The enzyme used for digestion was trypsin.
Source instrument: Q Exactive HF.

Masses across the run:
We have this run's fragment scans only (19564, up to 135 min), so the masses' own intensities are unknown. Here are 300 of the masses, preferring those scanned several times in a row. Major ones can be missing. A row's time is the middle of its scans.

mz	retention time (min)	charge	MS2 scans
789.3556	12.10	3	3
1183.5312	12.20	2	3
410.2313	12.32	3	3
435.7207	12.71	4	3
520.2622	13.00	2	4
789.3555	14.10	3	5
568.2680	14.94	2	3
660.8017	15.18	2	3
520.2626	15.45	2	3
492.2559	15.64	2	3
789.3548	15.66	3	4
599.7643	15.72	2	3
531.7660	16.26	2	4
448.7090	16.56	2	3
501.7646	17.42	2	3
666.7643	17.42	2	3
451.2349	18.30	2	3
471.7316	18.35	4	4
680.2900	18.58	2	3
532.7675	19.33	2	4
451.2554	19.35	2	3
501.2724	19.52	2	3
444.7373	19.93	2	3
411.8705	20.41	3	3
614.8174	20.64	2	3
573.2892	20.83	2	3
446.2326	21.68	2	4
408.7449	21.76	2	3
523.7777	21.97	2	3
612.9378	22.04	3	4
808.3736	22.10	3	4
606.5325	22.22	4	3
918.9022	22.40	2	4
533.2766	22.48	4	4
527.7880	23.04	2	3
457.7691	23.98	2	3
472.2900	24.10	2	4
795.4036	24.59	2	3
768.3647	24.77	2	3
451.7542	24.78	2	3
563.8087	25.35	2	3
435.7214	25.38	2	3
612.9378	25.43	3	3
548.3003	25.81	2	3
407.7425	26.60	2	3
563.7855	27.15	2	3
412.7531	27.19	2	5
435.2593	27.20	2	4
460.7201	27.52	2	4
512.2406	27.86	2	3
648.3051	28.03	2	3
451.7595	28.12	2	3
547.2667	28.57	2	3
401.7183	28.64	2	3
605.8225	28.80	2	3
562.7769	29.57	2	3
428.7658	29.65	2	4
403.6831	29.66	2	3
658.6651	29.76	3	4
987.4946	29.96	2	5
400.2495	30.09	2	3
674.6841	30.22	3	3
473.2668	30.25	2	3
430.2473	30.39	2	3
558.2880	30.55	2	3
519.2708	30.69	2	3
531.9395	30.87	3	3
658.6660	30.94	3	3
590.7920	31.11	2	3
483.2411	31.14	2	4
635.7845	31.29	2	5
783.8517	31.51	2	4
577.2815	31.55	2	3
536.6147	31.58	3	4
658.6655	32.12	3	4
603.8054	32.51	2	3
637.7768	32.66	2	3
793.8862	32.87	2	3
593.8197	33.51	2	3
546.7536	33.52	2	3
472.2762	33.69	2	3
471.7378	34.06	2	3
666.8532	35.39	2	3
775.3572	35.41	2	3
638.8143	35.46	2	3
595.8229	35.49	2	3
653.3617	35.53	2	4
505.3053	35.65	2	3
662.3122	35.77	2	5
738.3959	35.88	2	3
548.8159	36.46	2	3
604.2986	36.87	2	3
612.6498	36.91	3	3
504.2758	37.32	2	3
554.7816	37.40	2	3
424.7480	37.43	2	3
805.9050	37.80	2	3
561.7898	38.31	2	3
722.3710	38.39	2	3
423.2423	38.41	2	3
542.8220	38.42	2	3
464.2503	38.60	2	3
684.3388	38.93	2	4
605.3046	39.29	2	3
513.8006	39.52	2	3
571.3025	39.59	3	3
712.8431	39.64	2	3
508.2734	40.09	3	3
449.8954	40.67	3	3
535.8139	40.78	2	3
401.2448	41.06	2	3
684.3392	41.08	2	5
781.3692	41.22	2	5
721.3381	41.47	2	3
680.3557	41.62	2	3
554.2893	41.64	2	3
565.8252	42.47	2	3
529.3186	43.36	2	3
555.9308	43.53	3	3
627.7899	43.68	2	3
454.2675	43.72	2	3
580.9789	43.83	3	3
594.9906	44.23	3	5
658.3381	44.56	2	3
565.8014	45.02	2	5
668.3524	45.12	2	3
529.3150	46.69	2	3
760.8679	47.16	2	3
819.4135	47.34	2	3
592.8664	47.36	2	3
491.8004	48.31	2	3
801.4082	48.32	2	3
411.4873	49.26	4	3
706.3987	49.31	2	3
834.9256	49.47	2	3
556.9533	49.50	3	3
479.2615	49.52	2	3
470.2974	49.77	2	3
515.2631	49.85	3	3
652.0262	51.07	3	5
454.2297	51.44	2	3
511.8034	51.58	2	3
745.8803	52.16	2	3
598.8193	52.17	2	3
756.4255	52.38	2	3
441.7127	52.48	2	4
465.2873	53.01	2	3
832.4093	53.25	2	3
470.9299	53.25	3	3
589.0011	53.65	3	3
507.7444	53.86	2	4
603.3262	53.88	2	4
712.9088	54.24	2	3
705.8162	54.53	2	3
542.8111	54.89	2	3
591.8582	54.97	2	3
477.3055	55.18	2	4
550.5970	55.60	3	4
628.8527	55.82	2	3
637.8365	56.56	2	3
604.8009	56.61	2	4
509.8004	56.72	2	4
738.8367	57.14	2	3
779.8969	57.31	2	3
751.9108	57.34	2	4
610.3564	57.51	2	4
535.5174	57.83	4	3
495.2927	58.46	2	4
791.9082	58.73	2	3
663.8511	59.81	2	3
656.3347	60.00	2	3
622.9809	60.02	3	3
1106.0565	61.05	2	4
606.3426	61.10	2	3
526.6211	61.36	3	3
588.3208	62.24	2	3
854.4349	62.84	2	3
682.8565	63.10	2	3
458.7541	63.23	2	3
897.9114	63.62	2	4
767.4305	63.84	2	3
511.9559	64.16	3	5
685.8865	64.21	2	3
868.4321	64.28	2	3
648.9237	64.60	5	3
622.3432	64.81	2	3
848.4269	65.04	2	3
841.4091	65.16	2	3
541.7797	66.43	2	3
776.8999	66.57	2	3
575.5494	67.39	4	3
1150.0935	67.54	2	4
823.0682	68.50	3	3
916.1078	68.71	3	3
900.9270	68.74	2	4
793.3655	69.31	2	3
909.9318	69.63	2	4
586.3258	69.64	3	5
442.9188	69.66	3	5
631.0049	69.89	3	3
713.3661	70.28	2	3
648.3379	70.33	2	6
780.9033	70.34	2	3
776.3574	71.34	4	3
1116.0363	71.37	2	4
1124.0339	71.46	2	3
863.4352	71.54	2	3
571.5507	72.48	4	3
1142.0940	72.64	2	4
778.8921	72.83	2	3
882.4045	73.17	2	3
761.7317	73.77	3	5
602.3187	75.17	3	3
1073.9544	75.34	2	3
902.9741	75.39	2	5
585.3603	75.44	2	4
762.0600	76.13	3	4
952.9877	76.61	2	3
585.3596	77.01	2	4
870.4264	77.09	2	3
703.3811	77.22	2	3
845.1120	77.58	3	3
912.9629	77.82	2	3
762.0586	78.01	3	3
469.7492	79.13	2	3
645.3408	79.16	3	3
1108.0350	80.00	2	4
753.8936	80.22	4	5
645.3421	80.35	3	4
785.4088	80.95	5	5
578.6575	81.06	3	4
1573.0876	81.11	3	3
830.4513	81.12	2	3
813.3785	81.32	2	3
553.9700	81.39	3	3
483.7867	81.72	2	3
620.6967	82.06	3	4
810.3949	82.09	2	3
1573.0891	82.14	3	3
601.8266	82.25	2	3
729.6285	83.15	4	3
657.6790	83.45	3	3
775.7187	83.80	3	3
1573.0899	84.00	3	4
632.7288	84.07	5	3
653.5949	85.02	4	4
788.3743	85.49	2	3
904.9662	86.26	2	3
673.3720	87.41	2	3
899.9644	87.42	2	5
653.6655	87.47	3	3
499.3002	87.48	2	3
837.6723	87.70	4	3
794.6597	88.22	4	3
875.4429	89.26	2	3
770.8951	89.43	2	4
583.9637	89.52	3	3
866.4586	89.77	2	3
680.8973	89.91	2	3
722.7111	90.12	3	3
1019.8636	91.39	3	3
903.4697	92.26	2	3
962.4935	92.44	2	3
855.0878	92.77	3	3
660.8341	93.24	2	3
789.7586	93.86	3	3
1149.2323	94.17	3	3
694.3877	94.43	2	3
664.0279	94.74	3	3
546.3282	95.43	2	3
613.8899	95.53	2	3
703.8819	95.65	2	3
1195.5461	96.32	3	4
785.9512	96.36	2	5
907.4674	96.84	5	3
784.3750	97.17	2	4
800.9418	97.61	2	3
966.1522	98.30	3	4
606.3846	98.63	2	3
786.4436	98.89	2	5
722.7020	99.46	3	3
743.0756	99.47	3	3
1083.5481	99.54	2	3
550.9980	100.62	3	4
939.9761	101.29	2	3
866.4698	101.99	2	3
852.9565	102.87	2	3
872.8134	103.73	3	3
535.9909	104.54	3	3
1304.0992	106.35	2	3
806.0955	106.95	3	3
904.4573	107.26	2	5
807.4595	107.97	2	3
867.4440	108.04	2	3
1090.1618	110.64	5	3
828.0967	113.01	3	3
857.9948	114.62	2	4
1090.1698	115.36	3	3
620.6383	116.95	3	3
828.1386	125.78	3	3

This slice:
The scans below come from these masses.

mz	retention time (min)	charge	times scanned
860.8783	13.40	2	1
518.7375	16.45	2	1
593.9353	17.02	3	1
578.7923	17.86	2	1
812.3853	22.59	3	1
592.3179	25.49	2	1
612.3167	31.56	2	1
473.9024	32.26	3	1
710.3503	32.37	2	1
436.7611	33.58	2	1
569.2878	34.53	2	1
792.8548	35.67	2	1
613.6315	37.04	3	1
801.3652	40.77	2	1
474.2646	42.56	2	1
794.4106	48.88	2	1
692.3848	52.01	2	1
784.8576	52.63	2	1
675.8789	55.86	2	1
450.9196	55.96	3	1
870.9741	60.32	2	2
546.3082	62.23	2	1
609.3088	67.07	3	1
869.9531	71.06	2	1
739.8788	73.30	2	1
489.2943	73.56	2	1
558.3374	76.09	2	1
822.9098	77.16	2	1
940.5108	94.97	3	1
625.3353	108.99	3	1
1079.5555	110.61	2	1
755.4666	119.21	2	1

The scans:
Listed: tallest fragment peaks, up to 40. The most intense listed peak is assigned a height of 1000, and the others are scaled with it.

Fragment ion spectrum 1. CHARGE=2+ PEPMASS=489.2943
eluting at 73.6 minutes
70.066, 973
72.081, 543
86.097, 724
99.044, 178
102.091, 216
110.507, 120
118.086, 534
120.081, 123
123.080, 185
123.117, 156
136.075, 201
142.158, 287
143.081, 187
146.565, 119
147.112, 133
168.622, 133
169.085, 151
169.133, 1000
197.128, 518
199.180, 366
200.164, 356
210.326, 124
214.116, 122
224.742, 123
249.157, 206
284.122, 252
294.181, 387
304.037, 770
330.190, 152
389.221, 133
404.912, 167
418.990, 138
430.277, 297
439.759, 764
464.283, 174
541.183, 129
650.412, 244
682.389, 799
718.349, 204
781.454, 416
Assignments:
70.07 → imm. P
72.08 → imm. V
86.10 → imm. L/I
120.08 → imm. F
147.11 → y1+
169.13 → a2+
197.13 → b2+
294.18 → y2+
439.76 → y8++
464.28 → y4+
682.39 → y6+
781.45 → y7+
Proposed peptide: VPVAFGLFK, 99%

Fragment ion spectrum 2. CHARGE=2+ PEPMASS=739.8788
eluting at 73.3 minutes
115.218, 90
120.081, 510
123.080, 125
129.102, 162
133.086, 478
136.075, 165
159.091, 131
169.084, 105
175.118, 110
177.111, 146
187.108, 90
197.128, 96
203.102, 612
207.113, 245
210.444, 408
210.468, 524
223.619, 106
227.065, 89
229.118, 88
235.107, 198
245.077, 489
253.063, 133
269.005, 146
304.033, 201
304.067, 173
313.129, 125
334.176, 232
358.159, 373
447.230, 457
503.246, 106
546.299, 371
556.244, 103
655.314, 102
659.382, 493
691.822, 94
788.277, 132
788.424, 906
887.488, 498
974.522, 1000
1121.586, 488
Assignments:
120.08 → imm. F
175.12 → y1+
187.11 → int SV
207.11 → int FS-CO
227.07 → b2-H2O+
229.12 → int DL
235.11 → int FS
245.08 → b2+
334.18 → int FSV
358.16 → b3+
447.23 → y5+
546.30 → y6+
659.38 → y7+
788.42 → y8+
887.49 → y9+
974.52 → y10+
1121.59 → y11+
Proposed peptide: EDLFSVEIVGGGTR, 99%

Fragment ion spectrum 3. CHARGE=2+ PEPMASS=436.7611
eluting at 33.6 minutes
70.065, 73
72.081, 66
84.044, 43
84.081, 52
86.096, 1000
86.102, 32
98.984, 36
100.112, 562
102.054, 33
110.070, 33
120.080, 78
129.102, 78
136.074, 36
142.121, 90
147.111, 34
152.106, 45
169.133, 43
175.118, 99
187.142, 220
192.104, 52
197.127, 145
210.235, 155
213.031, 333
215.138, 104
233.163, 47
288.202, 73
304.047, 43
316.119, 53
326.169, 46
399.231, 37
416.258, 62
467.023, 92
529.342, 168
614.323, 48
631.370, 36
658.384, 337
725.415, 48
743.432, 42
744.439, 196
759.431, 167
Assignments:
84.04 → imm. E-H2O
86.10 → imm. L/I
102.05 → imm. E
175.12 → y1+
187.14 → a2+
197.13 → b2-H2O+
215.14 → b2+
288.20 → y2+
326.17 → b3-H2O+
399.23 → y3-NH3+
416.26 → y3+
529.34 → y4+
658.38 → y5+
759.43 → y6+
Proposed peptide: LTELQLR, 90%

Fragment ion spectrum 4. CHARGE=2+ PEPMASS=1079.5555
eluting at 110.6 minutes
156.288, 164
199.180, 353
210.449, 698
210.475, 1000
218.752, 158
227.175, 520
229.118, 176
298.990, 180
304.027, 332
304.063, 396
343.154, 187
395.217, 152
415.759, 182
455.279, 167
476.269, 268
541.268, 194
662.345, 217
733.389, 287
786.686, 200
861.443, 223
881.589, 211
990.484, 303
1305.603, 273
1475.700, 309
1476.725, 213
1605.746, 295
Assignments:
199.18 → a2+
227.18 → b2+
455.28 → b4+
476.27 → y4+
662.35 → y5+
733.39 → y6+
861.44 → y7+
990.48 → y8+
1305.60 → y10+
1475.70 → y12+
Proposed peptide: ILLDVEGLEWEQAWDLTK, 99%

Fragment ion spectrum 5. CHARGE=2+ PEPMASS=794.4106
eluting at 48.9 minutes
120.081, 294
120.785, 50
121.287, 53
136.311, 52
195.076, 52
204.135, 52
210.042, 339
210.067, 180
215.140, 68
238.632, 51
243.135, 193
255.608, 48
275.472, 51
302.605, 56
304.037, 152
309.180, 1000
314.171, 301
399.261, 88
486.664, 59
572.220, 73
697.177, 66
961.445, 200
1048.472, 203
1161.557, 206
Assignments:
204.14 → y2+
215.14 → a2+
243.14 → b2+
314.17 → b3+
572.22 → int PESEE
961.45 → y9+
1048.47 → y10+
1161.56 → y11+
Proposed peptide: LEAILSPESEESVGK, 90%

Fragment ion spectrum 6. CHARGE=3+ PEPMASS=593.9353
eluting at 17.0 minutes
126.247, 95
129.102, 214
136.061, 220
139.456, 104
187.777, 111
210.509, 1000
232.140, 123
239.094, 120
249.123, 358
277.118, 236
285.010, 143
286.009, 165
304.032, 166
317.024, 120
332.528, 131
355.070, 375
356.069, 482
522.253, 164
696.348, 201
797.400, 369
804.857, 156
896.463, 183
Assignments:
232.14 → y2+
249.12 → a2+
277.12 → b2+
522.25 → y10++
696.35 → y7+
797.40 → y8+
896.46 → y9+
Proposed peptide: FEAGNM(+15.99)AM(+15.99)VTGGHNVGR, 90%

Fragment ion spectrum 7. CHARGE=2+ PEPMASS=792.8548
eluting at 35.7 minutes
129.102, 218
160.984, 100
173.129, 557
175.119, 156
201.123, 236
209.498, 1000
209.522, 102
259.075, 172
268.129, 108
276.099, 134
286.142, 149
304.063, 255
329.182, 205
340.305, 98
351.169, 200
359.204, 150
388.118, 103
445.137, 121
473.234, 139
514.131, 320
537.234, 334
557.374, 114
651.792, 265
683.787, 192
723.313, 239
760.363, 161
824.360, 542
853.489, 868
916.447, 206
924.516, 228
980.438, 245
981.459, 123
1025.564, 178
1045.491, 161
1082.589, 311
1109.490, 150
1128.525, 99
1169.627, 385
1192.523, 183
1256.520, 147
Assignments:
129.10 → y1-H2O+
173.13 → a2+
201.12 → b2+
268.13 → int EGV-H2O
286.14 → int EGV
329.18 → b3+
351.17 → y3+
473.23 → y5-CH4SO+
537.23 → y5+
683.79 → y12-H2O++
723.31 → y6+
760.36 → y7-CH4SO+
824.36 → y7+
916.45 → y9-CH4SO+
980.44 → y9+
1045.49 → y10-CH4SO+
1109.49 → y10+
1192.52 → y11-CH4SO+
1256.52 → y11+
Proposed peptide: SIQM(+15.99)EGVTWGEGM(+15.99)K, 99%
Likely co-fragmented peptide: TTTLSGTAPAAGVVPSR (2+), giving y1+ 175.12, y3+ 359.20, y9+ 853.49, y12+ 1082.59, y13+ 1169.63

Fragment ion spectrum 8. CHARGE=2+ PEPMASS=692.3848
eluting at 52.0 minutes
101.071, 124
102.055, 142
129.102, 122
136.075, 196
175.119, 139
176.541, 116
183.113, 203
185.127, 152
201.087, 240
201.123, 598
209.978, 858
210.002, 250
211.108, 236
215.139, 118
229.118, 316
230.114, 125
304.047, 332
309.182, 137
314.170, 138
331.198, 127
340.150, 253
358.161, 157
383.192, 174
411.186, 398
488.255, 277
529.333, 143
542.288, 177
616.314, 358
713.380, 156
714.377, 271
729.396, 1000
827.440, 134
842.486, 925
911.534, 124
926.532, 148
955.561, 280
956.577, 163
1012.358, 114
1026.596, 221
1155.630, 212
Assignments:
101.07 → imm. Q
102.06 → a1+
175.12 → y1+
185.13 → int AL
201.09 → int EA
201.12 → a2+
211.11 → b2-H2O+
229.12 → b2+
314.17 → int EAL
340.15 → b3-H2O+
358.16 → b3+
411.19 → b4-H2O+
488.26 → y4+
542.29 → b5+
616.31 → y5+
729.40 → y6+
842.49 → y7+
955.56 → y8+
1026.60 → y9+
1155.63 → y10+
Proposed peptide: EVEALILQNAQR, 99%

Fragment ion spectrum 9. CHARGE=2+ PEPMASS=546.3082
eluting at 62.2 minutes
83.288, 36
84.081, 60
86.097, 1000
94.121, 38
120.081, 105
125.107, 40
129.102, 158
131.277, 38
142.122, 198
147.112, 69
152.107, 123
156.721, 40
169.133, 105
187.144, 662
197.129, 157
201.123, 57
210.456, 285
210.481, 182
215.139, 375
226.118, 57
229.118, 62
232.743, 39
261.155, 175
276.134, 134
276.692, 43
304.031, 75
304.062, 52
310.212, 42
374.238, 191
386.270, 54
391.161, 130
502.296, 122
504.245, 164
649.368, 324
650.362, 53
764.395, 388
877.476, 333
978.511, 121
Assignments:
84.08 → imm. K-NH3
86.10 → imm. L/I
120.08 → imm. F
129.10 → y1-H2O+
147.11 → y1+
187.14 → a2+
197.13 → b2-H2O+
201.12 → int LD-CO
215.14 → b2+
229.12 → int LD
261.16 → y2+
276.13 → int FQ
310.21 → b3-H2O+
374.24 → y3+
391.16 → int DFQ
502.30 → y4+
504.25 → int LDFQ
649.37 → y5+
764.40 → y6+
877.48 → y7+
978.51 → y8+
Proposed peptide: LTLDFQINK, 99%

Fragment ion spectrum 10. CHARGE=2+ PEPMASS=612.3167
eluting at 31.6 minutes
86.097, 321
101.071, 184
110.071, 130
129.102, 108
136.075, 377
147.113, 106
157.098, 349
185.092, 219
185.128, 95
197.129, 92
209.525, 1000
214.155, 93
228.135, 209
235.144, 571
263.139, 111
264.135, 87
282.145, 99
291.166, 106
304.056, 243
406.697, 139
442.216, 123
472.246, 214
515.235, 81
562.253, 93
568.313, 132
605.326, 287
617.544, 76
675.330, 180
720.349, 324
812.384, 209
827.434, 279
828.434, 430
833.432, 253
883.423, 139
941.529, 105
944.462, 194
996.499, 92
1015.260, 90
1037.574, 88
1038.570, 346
Assignments:
86.10 → imm. L/I
101.07 → imm. Q
129.10 → y1-H2O+
136.08 → imm. Y
147.11 → y1+
235.14 → a2+
263.14 → b2+
291.17 → y3+
472.25 → y10-H2O++
605.33 → y7+
720.35 → y8+
833.43 → y9+
944.46 → y10-NH3+
Proposed peptide: YVQIDGGSLGSK, 99%

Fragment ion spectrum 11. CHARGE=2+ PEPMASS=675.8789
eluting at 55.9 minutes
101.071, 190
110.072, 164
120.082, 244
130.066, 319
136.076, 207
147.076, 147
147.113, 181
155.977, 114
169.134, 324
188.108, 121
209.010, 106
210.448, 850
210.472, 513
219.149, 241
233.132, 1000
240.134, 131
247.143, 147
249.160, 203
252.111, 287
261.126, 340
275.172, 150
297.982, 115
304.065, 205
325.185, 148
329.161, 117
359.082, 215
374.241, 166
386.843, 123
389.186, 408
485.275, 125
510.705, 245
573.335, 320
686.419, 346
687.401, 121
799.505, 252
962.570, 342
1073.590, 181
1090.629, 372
Assignments:
101.07 → imm. Q
136.08 → imm. Y
147.11 → y1+
233.13 → a2+
261.13 → b2+
275.17 → y2+
325.19 → b3-CH4SO+
374.24 → y3+
389.19 → b3+
485.28 → y4-NH3+
573.34 → y5+
686.42 → y6+
799.51 → y7+
962.57 → y8+
1073.59 → y9-NH3+
1090.63 → y9+
Proposed peptide: M(+15.99)IQYLLAQVQK, 99%

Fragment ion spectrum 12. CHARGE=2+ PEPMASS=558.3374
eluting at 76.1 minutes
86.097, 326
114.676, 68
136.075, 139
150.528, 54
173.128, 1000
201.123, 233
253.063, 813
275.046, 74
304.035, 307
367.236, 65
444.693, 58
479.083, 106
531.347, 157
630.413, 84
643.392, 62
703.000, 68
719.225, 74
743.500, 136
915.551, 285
Assignments:
86.10 → imm. L/I
173.13 → a2+
201.12 → b2+
531.35 → y5+
630.41 → y6+
743.50 → y7+
915.55 → y9+
Proposed peptide: SLGDLVLATVK, 90%

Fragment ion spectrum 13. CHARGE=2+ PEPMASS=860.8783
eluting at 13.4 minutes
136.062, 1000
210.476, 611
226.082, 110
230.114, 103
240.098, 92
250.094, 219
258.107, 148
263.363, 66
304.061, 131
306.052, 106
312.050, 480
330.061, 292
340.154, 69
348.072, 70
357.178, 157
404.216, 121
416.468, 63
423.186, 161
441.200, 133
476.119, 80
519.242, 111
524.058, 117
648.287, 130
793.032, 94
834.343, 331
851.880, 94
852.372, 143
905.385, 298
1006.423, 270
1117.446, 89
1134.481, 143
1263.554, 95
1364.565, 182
Assignments:
230.11 → a2+
240.10 → b2-H2O+
258.11 → b2+
340.15 → b3-NH3+
357.18 → b3+
404.22 → y4+
441.20 → b4-NH3+
519.24 → y5+
648.29 → y6+
834.34 → y8+
851.88 → p-H2O++
852.37 → p-NH3++
905.39 → y9+
1006.42 → y10+
1117.45 → y11-NH3+
1134.48 → y11+
1263.55 → y12+
1364.57 → y13+
Proposed peptide: QEVTEQTAGEEDAGEK, 99%

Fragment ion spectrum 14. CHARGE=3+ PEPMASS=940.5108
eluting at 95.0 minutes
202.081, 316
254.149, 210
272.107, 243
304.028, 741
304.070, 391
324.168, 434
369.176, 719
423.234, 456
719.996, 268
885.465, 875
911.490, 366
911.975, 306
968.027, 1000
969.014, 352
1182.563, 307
Assignments:
202.08 → int SN
254.15 → int PGV
324.17 → b3+
369.18 → int PGVD
423.23 → b4+
885.47 → y9+
911.49 → b19++
968.03 → b20++
1182.56 → b13+
Proposed peptide: VSHVSTGGGASLELLEGKVLPGVDALSNI, 60%

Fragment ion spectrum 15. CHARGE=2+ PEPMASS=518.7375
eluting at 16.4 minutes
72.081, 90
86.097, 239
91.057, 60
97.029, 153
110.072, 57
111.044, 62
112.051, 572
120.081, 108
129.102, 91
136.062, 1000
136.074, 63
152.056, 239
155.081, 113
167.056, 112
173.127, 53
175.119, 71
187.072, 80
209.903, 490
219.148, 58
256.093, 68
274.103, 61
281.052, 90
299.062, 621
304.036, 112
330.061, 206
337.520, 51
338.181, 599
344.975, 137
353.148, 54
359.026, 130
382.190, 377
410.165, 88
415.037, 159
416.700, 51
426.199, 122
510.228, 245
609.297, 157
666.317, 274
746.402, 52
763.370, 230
Assignments:
72.08 → imm. V
136.07 → imm. Y
175.12 → y1+
187.07 → b2+
256.09 → b3-H2O+
274.10 → b3+
338.18 → y2+
353.15 → b4-H2O+
382.19 → y7++
410.17 → b5-H2O+
416.70 → y8-H2O++
426.20 → int PGVGD
510.23 → y4+
609.30 → y5+
666.32 → y6+
763.37 → y7+
Proposed peptide: EGSPGVGDYR, 99%

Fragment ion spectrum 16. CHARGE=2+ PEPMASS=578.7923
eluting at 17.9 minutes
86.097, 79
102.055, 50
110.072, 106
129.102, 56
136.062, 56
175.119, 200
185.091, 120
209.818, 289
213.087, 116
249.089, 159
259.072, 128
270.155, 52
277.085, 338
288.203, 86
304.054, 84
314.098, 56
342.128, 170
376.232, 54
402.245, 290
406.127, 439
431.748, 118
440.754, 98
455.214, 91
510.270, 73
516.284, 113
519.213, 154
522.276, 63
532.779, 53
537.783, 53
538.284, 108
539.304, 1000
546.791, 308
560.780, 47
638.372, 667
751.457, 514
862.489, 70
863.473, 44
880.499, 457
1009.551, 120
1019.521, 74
Assignments:
86.10 → imm. L/I
102.06 → imm. E
110.07 → imm. H
175.12 → y1+
213.09 → b2-CH4SO+
249.09 → a2+
259.07 → b2-H2O+
270.16 → y4++
277.09 → b2+
288.20 → y2+
342.13 → b3-CH4SO+
376.23 → y6++
402.25 → y3+
406.13 → b3+
431.75 → y7-H2O++
440.75 → y7++
455.21 → b4-CH4SO+
519.21 → b4+
522.28 → y4-NH3+
539.30 → y4+
546.79 → p-CH4SO++
638.37 → y5+
751.46 → y6+
862.49 → y7-H2O+
863.47 → y7-NH3+
880.50 → y7+
1009.55 → y8+
Proposed peptide: M(+15.99)EELVHNIR, 99%

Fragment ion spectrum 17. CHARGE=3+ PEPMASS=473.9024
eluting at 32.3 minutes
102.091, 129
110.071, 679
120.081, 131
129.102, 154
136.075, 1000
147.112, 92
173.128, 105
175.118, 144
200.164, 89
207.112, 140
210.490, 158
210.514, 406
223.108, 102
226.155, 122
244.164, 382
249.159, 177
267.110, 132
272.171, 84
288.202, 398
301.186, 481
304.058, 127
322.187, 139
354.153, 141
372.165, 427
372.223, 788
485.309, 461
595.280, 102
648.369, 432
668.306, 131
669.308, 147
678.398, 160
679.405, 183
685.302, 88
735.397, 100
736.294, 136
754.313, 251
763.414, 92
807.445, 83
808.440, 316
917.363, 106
Assignments:
110.07 → imm. H
120.08 → imm. F
129.10 → y1-H2O+
136.08 → imm. Y
147.11 → y1+
207.11 → a2+
226.16 → y2-H2O+
244.16 → y2+
301.19 → y3+
354.15 → b3-H2O+
372.17 → b3+
372.22 → y4+
485.31 → y5+
648.37 → y6+
735.40 → y7+
754.31 → b7-H2O+
Proposed peptide: SFHPDTSYIAGPK, 99%

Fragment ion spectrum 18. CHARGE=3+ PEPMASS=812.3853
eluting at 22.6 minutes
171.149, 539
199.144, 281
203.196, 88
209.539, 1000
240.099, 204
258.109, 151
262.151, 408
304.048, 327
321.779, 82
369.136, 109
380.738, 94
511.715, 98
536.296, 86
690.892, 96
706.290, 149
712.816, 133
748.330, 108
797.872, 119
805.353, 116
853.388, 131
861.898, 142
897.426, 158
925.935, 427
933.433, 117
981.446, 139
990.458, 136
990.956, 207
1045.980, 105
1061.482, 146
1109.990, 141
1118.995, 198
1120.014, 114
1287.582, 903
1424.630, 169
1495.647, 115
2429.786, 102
Assignments:
171.15 → a2+
199.14 → b2+
240.10 → int EQ-H2O
258.11 → int EQ
262.15 → y2+
706.29 → y6+
712.82 → y13++
748.33 → y14++
797.87 → y15++
805.35 → y7+
853.39 → y16-NH3++
861.90 → y16++
897.43 → y17++
925.94 → y18++
933.43 → y8+
981.45 → y19-H2O++
990.46 → y19++
990.96 → y19++ isotope
1045.98 → y20-NH3++
1061.48 → y10+
1109.99 → y21-H2O++
1119.00 → y21++
1287.58 → y12+
1424.63 → y13+
Proposed peptide: VVEQEGAQVAHPEGAQVAEEDSR, 99%

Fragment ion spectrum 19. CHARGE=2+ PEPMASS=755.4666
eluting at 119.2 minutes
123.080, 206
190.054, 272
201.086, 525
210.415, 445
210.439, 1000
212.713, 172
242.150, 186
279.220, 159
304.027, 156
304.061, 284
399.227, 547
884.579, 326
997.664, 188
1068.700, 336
Assignments:
201.09 → b2+
399.23 → int DALV
884.58 → y8+
997.66 → y9+
1068.70 → y10+
Proposed peptide: AELQAILDALVLLK, 90%

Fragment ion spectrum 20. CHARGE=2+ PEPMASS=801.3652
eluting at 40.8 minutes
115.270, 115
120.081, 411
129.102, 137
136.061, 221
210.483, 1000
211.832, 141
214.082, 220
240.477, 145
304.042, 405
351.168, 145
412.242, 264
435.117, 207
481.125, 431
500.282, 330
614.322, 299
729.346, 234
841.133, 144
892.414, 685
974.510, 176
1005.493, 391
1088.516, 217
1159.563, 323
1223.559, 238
Assignments:
120.08 → imm. F
129.10 → y1-H2O+
214.08 → b3-H2O+
500.28 → y5+
614.32 → y6+
729.35 → y7+
892.41 → y8+
1005.49 → y9+
1159.56 → y11-CH4SO+
1223.56 → y11+
Proposed peptide: SSGFAM(+15.99)IYDNPNAAK, 90%

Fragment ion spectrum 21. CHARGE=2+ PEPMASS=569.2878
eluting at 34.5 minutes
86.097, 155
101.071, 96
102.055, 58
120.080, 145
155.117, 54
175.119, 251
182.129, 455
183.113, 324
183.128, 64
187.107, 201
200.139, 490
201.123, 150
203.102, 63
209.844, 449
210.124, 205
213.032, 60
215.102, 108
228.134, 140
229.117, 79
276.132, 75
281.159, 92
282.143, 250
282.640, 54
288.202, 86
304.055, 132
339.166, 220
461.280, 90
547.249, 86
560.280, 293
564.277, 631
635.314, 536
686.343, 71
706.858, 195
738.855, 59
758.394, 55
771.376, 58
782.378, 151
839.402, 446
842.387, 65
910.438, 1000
Assignments:
101.07 → a1+
102.06 → imm. E
120.08 → imm. F
175.12 → y1+
200.14 → a2+
210.12 → b2-H2O+
228.13 → b2+
276.13 → int AGF
281.16 → b3-H2O+
282.14 → b3-NH3+
339.17 → b4-NH3+
547.25 → y4-NH3+
560.28 → p-H2O++
564.28 → y4+
635.31 → y5+
782.38 → y6+
839.40 → y7+
910.44 → y8+
Proposed peptide: QVAGFAPYER, 99%

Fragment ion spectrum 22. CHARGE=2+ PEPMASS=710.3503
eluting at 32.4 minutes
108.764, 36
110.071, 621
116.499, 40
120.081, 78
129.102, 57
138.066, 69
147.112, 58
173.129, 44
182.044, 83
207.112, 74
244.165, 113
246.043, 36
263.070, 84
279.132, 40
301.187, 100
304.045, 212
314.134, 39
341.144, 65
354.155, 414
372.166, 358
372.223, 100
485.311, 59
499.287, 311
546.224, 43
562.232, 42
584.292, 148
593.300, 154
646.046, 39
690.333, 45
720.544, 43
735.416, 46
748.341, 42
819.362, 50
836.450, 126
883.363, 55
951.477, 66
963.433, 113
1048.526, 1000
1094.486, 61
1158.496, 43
The same neutral mass as scan 17, in a different charge state and at about the same time. Shared peaks include that scan's b3+, y1+, y2+, y3+, y4+ and y5+.
Assignments:
110.07 → imm. H
120.08 → imm. F
129.10 → y1-H2O+
147.11 → y1+
207.11 → a2+
244.17 → y2+
301.19 → y3+
314.13 → int PDT
354.16 → b3-H2O+
372.17 → b3+
372.22 → y4+
485.31 → y5+
584.29 → y11-H2O++
593.30 → y11++
836.45 → y8+
951.48 → y9+
1048.53 → y10+
Proposed peptide: SFHPDTSYIAGPK, 99%

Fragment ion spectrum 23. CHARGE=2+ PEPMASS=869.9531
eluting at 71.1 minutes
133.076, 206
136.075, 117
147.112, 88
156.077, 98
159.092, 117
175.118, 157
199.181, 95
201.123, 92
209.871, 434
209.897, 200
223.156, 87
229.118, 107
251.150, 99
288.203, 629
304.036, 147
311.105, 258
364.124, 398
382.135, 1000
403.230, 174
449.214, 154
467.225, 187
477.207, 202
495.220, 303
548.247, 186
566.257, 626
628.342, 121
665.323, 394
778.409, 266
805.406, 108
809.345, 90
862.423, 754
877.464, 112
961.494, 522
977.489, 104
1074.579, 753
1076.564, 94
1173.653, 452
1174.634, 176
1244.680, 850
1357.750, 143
Assignments:
175.12 → y1+
201.12 → int VT
223.16 → int HI-CO
229.12 → int DI
251.15 → int HI
288.20 → y2+
364.12 → b3-H2O+
382.14 → b3+
403.23 → y3+
467.23 → a4+
477.21 → b4-H2O+
495.22 → b4+
548.25 → b5-H2O+
566.26 → b5+
665.32 → b6+
778.41 → b7+
805.41 → y7+
862.42 → y8+
961.49 → y9+
1074.58 → y10+
1173.65 → y11+
1244.68 → y12+
Proposed peptide: EDHIAVLVGSVTDDIR, 99%

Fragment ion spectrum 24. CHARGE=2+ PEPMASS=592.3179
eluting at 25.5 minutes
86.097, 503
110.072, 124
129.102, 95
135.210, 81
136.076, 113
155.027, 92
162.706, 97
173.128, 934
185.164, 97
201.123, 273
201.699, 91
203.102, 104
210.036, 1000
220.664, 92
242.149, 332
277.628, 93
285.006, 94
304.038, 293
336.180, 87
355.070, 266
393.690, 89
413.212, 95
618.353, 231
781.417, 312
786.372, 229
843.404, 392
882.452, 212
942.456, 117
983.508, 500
Assignments:
86.10 → imm. L/I
136.08 → imm. Y
173.13 → a2+
201.12 → b2+
203.10 → int TT
618.35 → y5+
781.42 → y6+
882.45 → y7+
983.51 → y8+
Proposed peptide: TVTTYTQTLR, 90%

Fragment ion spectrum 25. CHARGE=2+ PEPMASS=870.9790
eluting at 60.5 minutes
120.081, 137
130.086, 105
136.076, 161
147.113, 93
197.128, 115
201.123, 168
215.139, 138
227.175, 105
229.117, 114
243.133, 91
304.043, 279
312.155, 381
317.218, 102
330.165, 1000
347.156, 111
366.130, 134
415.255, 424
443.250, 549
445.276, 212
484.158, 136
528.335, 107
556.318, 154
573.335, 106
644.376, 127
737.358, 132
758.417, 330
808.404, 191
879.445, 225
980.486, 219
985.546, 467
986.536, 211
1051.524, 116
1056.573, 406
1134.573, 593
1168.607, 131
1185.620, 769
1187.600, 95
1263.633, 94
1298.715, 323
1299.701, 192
Assignments:
130.09 → y1-NH3+
147.11 → y1+
197.13 → b2-H2O+
201.12 → int DL-CO
215.14 → b2+
227.18 → int LI
229.12 → int DL
243.13 → int IE
312.16 → b3-H2O+
317.22 → y3+
330.17 → b3+
415.26 → a4+
443.25 → b4+
445.28 → y5+
573.34 → y6+
644.38 → y7+
758.42 → y8+
985.55 → y10+
1056.57 → y11+
1185.62 → y12+
1298.72 → y13+
Proposed peptide: LTDLIEANLNAQGAAVK, 99%

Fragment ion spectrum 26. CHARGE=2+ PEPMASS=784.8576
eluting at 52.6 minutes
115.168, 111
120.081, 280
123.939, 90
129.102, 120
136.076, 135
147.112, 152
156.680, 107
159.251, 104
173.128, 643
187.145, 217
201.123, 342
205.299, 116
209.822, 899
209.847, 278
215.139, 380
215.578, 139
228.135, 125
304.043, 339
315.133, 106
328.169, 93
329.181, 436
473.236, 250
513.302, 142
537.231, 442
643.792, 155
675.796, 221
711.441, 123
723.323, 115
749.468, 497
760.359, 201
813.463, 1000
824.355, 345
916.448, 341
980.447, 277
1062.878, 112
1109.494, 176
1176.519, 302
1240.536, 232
Compared with scan 7, this peptide measures about 15.99 Da lighter. The peaks in common include scan 7's b2+, b3+, y5+, y7+, y9+ and y10+. Moved by the same mass: that scan's y11+ to 1240.54.
Assignments:
129.10 → y1-H2O+
147.11 → y1+
173.13 → a2+
201.12 → b2+
329.18 → b3+
473.24 → y5-CH4SO+
537.23 → y5+
675.80 → y12-H2O++
760.36 → y7-CH4SO+
824.36 → y7+
916.45 → y9-CH4SO+
980.45 → y9+
1109.49 → y10+
1240.54 → y11+
Proposed peptide: SIQMEGVTWGEGM(+15.99)K, 99%

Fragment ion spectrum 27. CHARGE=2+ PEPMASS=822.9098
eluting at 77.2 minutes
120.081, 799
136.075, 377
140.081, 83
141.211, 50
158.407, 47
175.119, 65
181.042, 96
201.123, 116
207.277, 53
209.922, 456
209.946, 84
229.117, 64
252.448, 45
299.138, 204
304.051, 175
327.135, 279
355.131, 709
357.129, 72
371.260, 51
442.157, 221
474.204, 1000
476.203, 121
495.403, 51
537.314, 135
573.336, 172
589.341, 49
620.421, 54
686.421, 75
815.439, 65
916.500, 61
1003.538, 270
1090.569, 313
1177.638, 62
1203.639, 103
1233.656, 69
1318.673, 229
Assignments:
136.08 → imm. Y
175.12 → y1+
299.14 → a2+
327.14 → b2+
442.16 → b3+
573.34 → y5+
686.42 → y6+
916.50 → y8+
1003.54 → y9+
1090.57 → y10+
1203.64 → y11+
1318.67 → y12+
Proposed peptide: YYDLSSTEIGELVR, 99%

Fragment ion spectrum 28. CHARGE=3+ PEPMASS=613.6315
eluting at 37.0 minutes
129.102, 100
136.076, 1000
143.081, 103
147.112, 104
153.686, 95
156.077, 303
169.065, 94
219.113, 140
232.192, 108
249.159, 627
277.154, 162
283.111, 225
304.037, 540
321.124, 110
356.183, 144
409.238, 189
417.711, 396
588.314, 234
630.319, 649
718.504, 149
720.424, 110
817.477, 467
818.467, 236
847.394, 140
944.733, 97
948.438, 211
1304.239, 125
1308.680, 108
Assignments: none made
Proposed peptide: no confident match

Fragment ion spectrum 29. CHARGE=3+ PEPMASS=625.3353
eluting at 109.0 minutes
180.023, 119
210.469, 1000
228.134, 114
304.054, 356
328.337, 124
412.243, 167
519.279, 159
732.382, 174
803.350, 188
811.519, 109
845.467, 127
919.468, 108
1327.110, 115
Assignments:
519.28 → y5+
732.38 → y7+
803.35 → b7+
845.47 → y8+
Proposed peptide: IPDAYENLLLNVLSGDK, 90%

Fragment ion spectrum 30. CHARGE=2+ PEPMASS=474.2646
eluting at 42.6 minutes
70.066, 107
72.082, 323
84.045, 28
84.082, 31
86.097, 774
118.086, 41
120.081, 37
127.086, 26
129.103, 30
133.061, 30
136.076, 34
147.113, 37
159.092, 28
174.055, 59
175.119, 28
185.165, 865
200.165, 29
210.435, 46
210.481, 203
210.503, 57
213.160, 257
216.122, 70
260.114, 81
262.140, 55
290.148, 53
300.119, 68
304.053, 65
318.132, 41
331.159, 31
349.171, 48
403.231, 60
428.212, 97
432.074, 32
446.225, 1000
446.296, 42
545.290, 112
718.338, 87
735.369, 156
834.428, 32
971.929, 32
Assignments: none made
Proposed peptide: unknown

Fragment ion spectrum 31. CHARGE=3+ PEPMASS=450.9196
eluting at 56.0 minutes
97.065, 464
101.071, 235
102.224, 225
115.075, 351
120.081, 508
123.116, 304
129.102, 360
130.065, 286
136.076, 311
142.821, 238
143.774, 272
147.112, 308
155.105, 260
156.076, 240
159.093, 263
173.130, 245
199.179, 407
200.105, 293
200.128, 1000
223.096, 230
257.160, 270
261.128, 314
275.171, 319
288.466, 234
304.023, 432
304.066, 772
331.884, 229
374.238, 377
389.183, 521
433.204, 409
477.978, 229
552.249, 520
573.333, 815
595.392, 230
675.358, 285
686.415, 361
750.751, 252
Same neutral mass as scan 11, in a different charge state and at about the same time. The peaks in common include that scan's b2+, b3+, y1+, y2+, y3+, y5+ and y6+.
Assignments:
101.07 → imm. Q
129.10 → y1-H2O+
136.08 → imm. Y
147.11 → y1+
257.16 → y2-H2O+
261.13 → b2+
275.17 → y2+
374.24 → y3+
389.18 → b3+
552.25 → b4+
573.33 → y5+
686.42 → y6+
Proposed peptide: M(+15.99)IQYLLAQVQK, 99%

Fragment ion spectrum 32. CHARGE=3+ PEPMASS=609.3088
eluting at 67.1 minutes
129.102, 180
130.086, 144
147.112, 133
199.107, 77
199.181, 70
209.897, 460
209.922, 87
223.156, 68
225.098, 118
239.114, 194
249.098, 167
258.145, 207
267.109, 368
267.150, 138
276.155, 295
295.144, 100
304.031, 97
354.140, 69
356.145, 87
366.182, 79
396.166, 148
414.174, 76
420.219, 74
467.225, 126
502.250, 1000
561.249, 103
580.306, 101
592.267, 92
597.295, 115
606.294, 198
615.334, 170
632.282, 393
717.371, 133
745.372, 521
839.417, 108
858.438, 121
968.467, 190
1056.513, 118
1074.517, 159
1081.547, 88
Assignments:
129.10 → y1-H2O+
130.09 → y1-NH3+
147.11 → y1+
225.10 → int SH
239.11 → a2+
249.10 → b2-H2O+
258.15 → y2-H2O+
267.11 → b2+
267.15 → int FF-CO
276.16 → y2+
295.14 → int FF
354.14 → int ESH
356.15 → int PEE
366.18 → int FFA
396.17 → b3-H2O+
414.17 → b3+
420.22 → y7++
467.23 → int LESH
502.25 → y4+
561.25 → b4+
597.30 → b10-H2O++
606.29 → b10++
615.33 → y5+
632.28 → b5+
717.37 → a6+
745.37 → b6+
839.42 → y7+
858.44 → b7+
968.47 → y8+
1056.51 → b9-H2O+
1074.52 → b9+
1081.55 → y9+
Proposed peptide: HEFFALLESHIPEEK, 99%

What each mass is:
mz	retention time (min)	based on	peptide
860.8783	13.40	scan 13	QEVTEQTAGEEDAGEK
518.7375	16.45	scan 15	EGSPGVGDYR
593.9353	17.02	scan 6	FEAGNM(+15.99)AM(+15.99)VTGGHNVGR
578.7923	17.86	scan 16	M(+15.99)EELVHNIR
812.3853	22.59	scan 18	VVEQEGAQVAHPEGAQVAEEDSR
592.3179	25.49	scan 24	TVTTYTQTLR
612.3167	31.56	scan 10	YVQIDGGSLGSK
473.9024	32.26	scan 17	SFHPDTSYIAGPK
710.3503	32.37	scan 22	SFHPDTSYIAGPK
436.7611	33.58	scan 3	LTELQLR
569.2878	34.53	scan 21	QVAGFAPYER
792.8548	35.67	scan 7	SIQM(+15.99)EGVTWGEGM(+15.99)K
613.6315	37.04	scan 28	unknown
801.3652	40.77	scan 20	SSGFAM(+15.99)IYDNPNAAK
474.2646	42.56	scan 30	unknown
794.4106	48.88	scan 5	LEAILSPESEESVGK
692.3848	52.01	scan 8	EVEALILQNAQR
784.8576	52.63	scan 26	SIQMEGVTWGEGM(+15.99)K
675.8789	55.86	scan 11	M(+15.99)IQYLLAQVQK
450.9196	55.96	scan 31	M(+15.99)IQYLLAQVQK
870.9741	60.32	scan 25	LTDLIEANLNAQGAAVK
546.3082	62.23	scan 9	LTLDFQINK
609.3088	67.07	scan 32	HEFFALLESHIPEEK
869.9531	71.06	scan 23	EDHIAVLVGSVTDDIR
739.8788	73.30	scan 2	EDLFSVEIVGGGTR
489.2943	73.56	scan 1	VPVAFGLFK
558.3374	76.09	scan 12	SLGDLVLATVK
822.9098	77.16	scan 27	YYDLSSTEIGELVR
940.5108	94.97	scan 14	VSHVSTGGGASLELLEGKVLPGVDALSNI (uncertain)
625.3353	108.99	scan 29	IPDAYENLLLNVLSGDK
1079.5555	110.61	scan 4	ILLDVEGLEWEQAWDLTK
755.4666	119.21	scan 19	AELQAILDALVLLK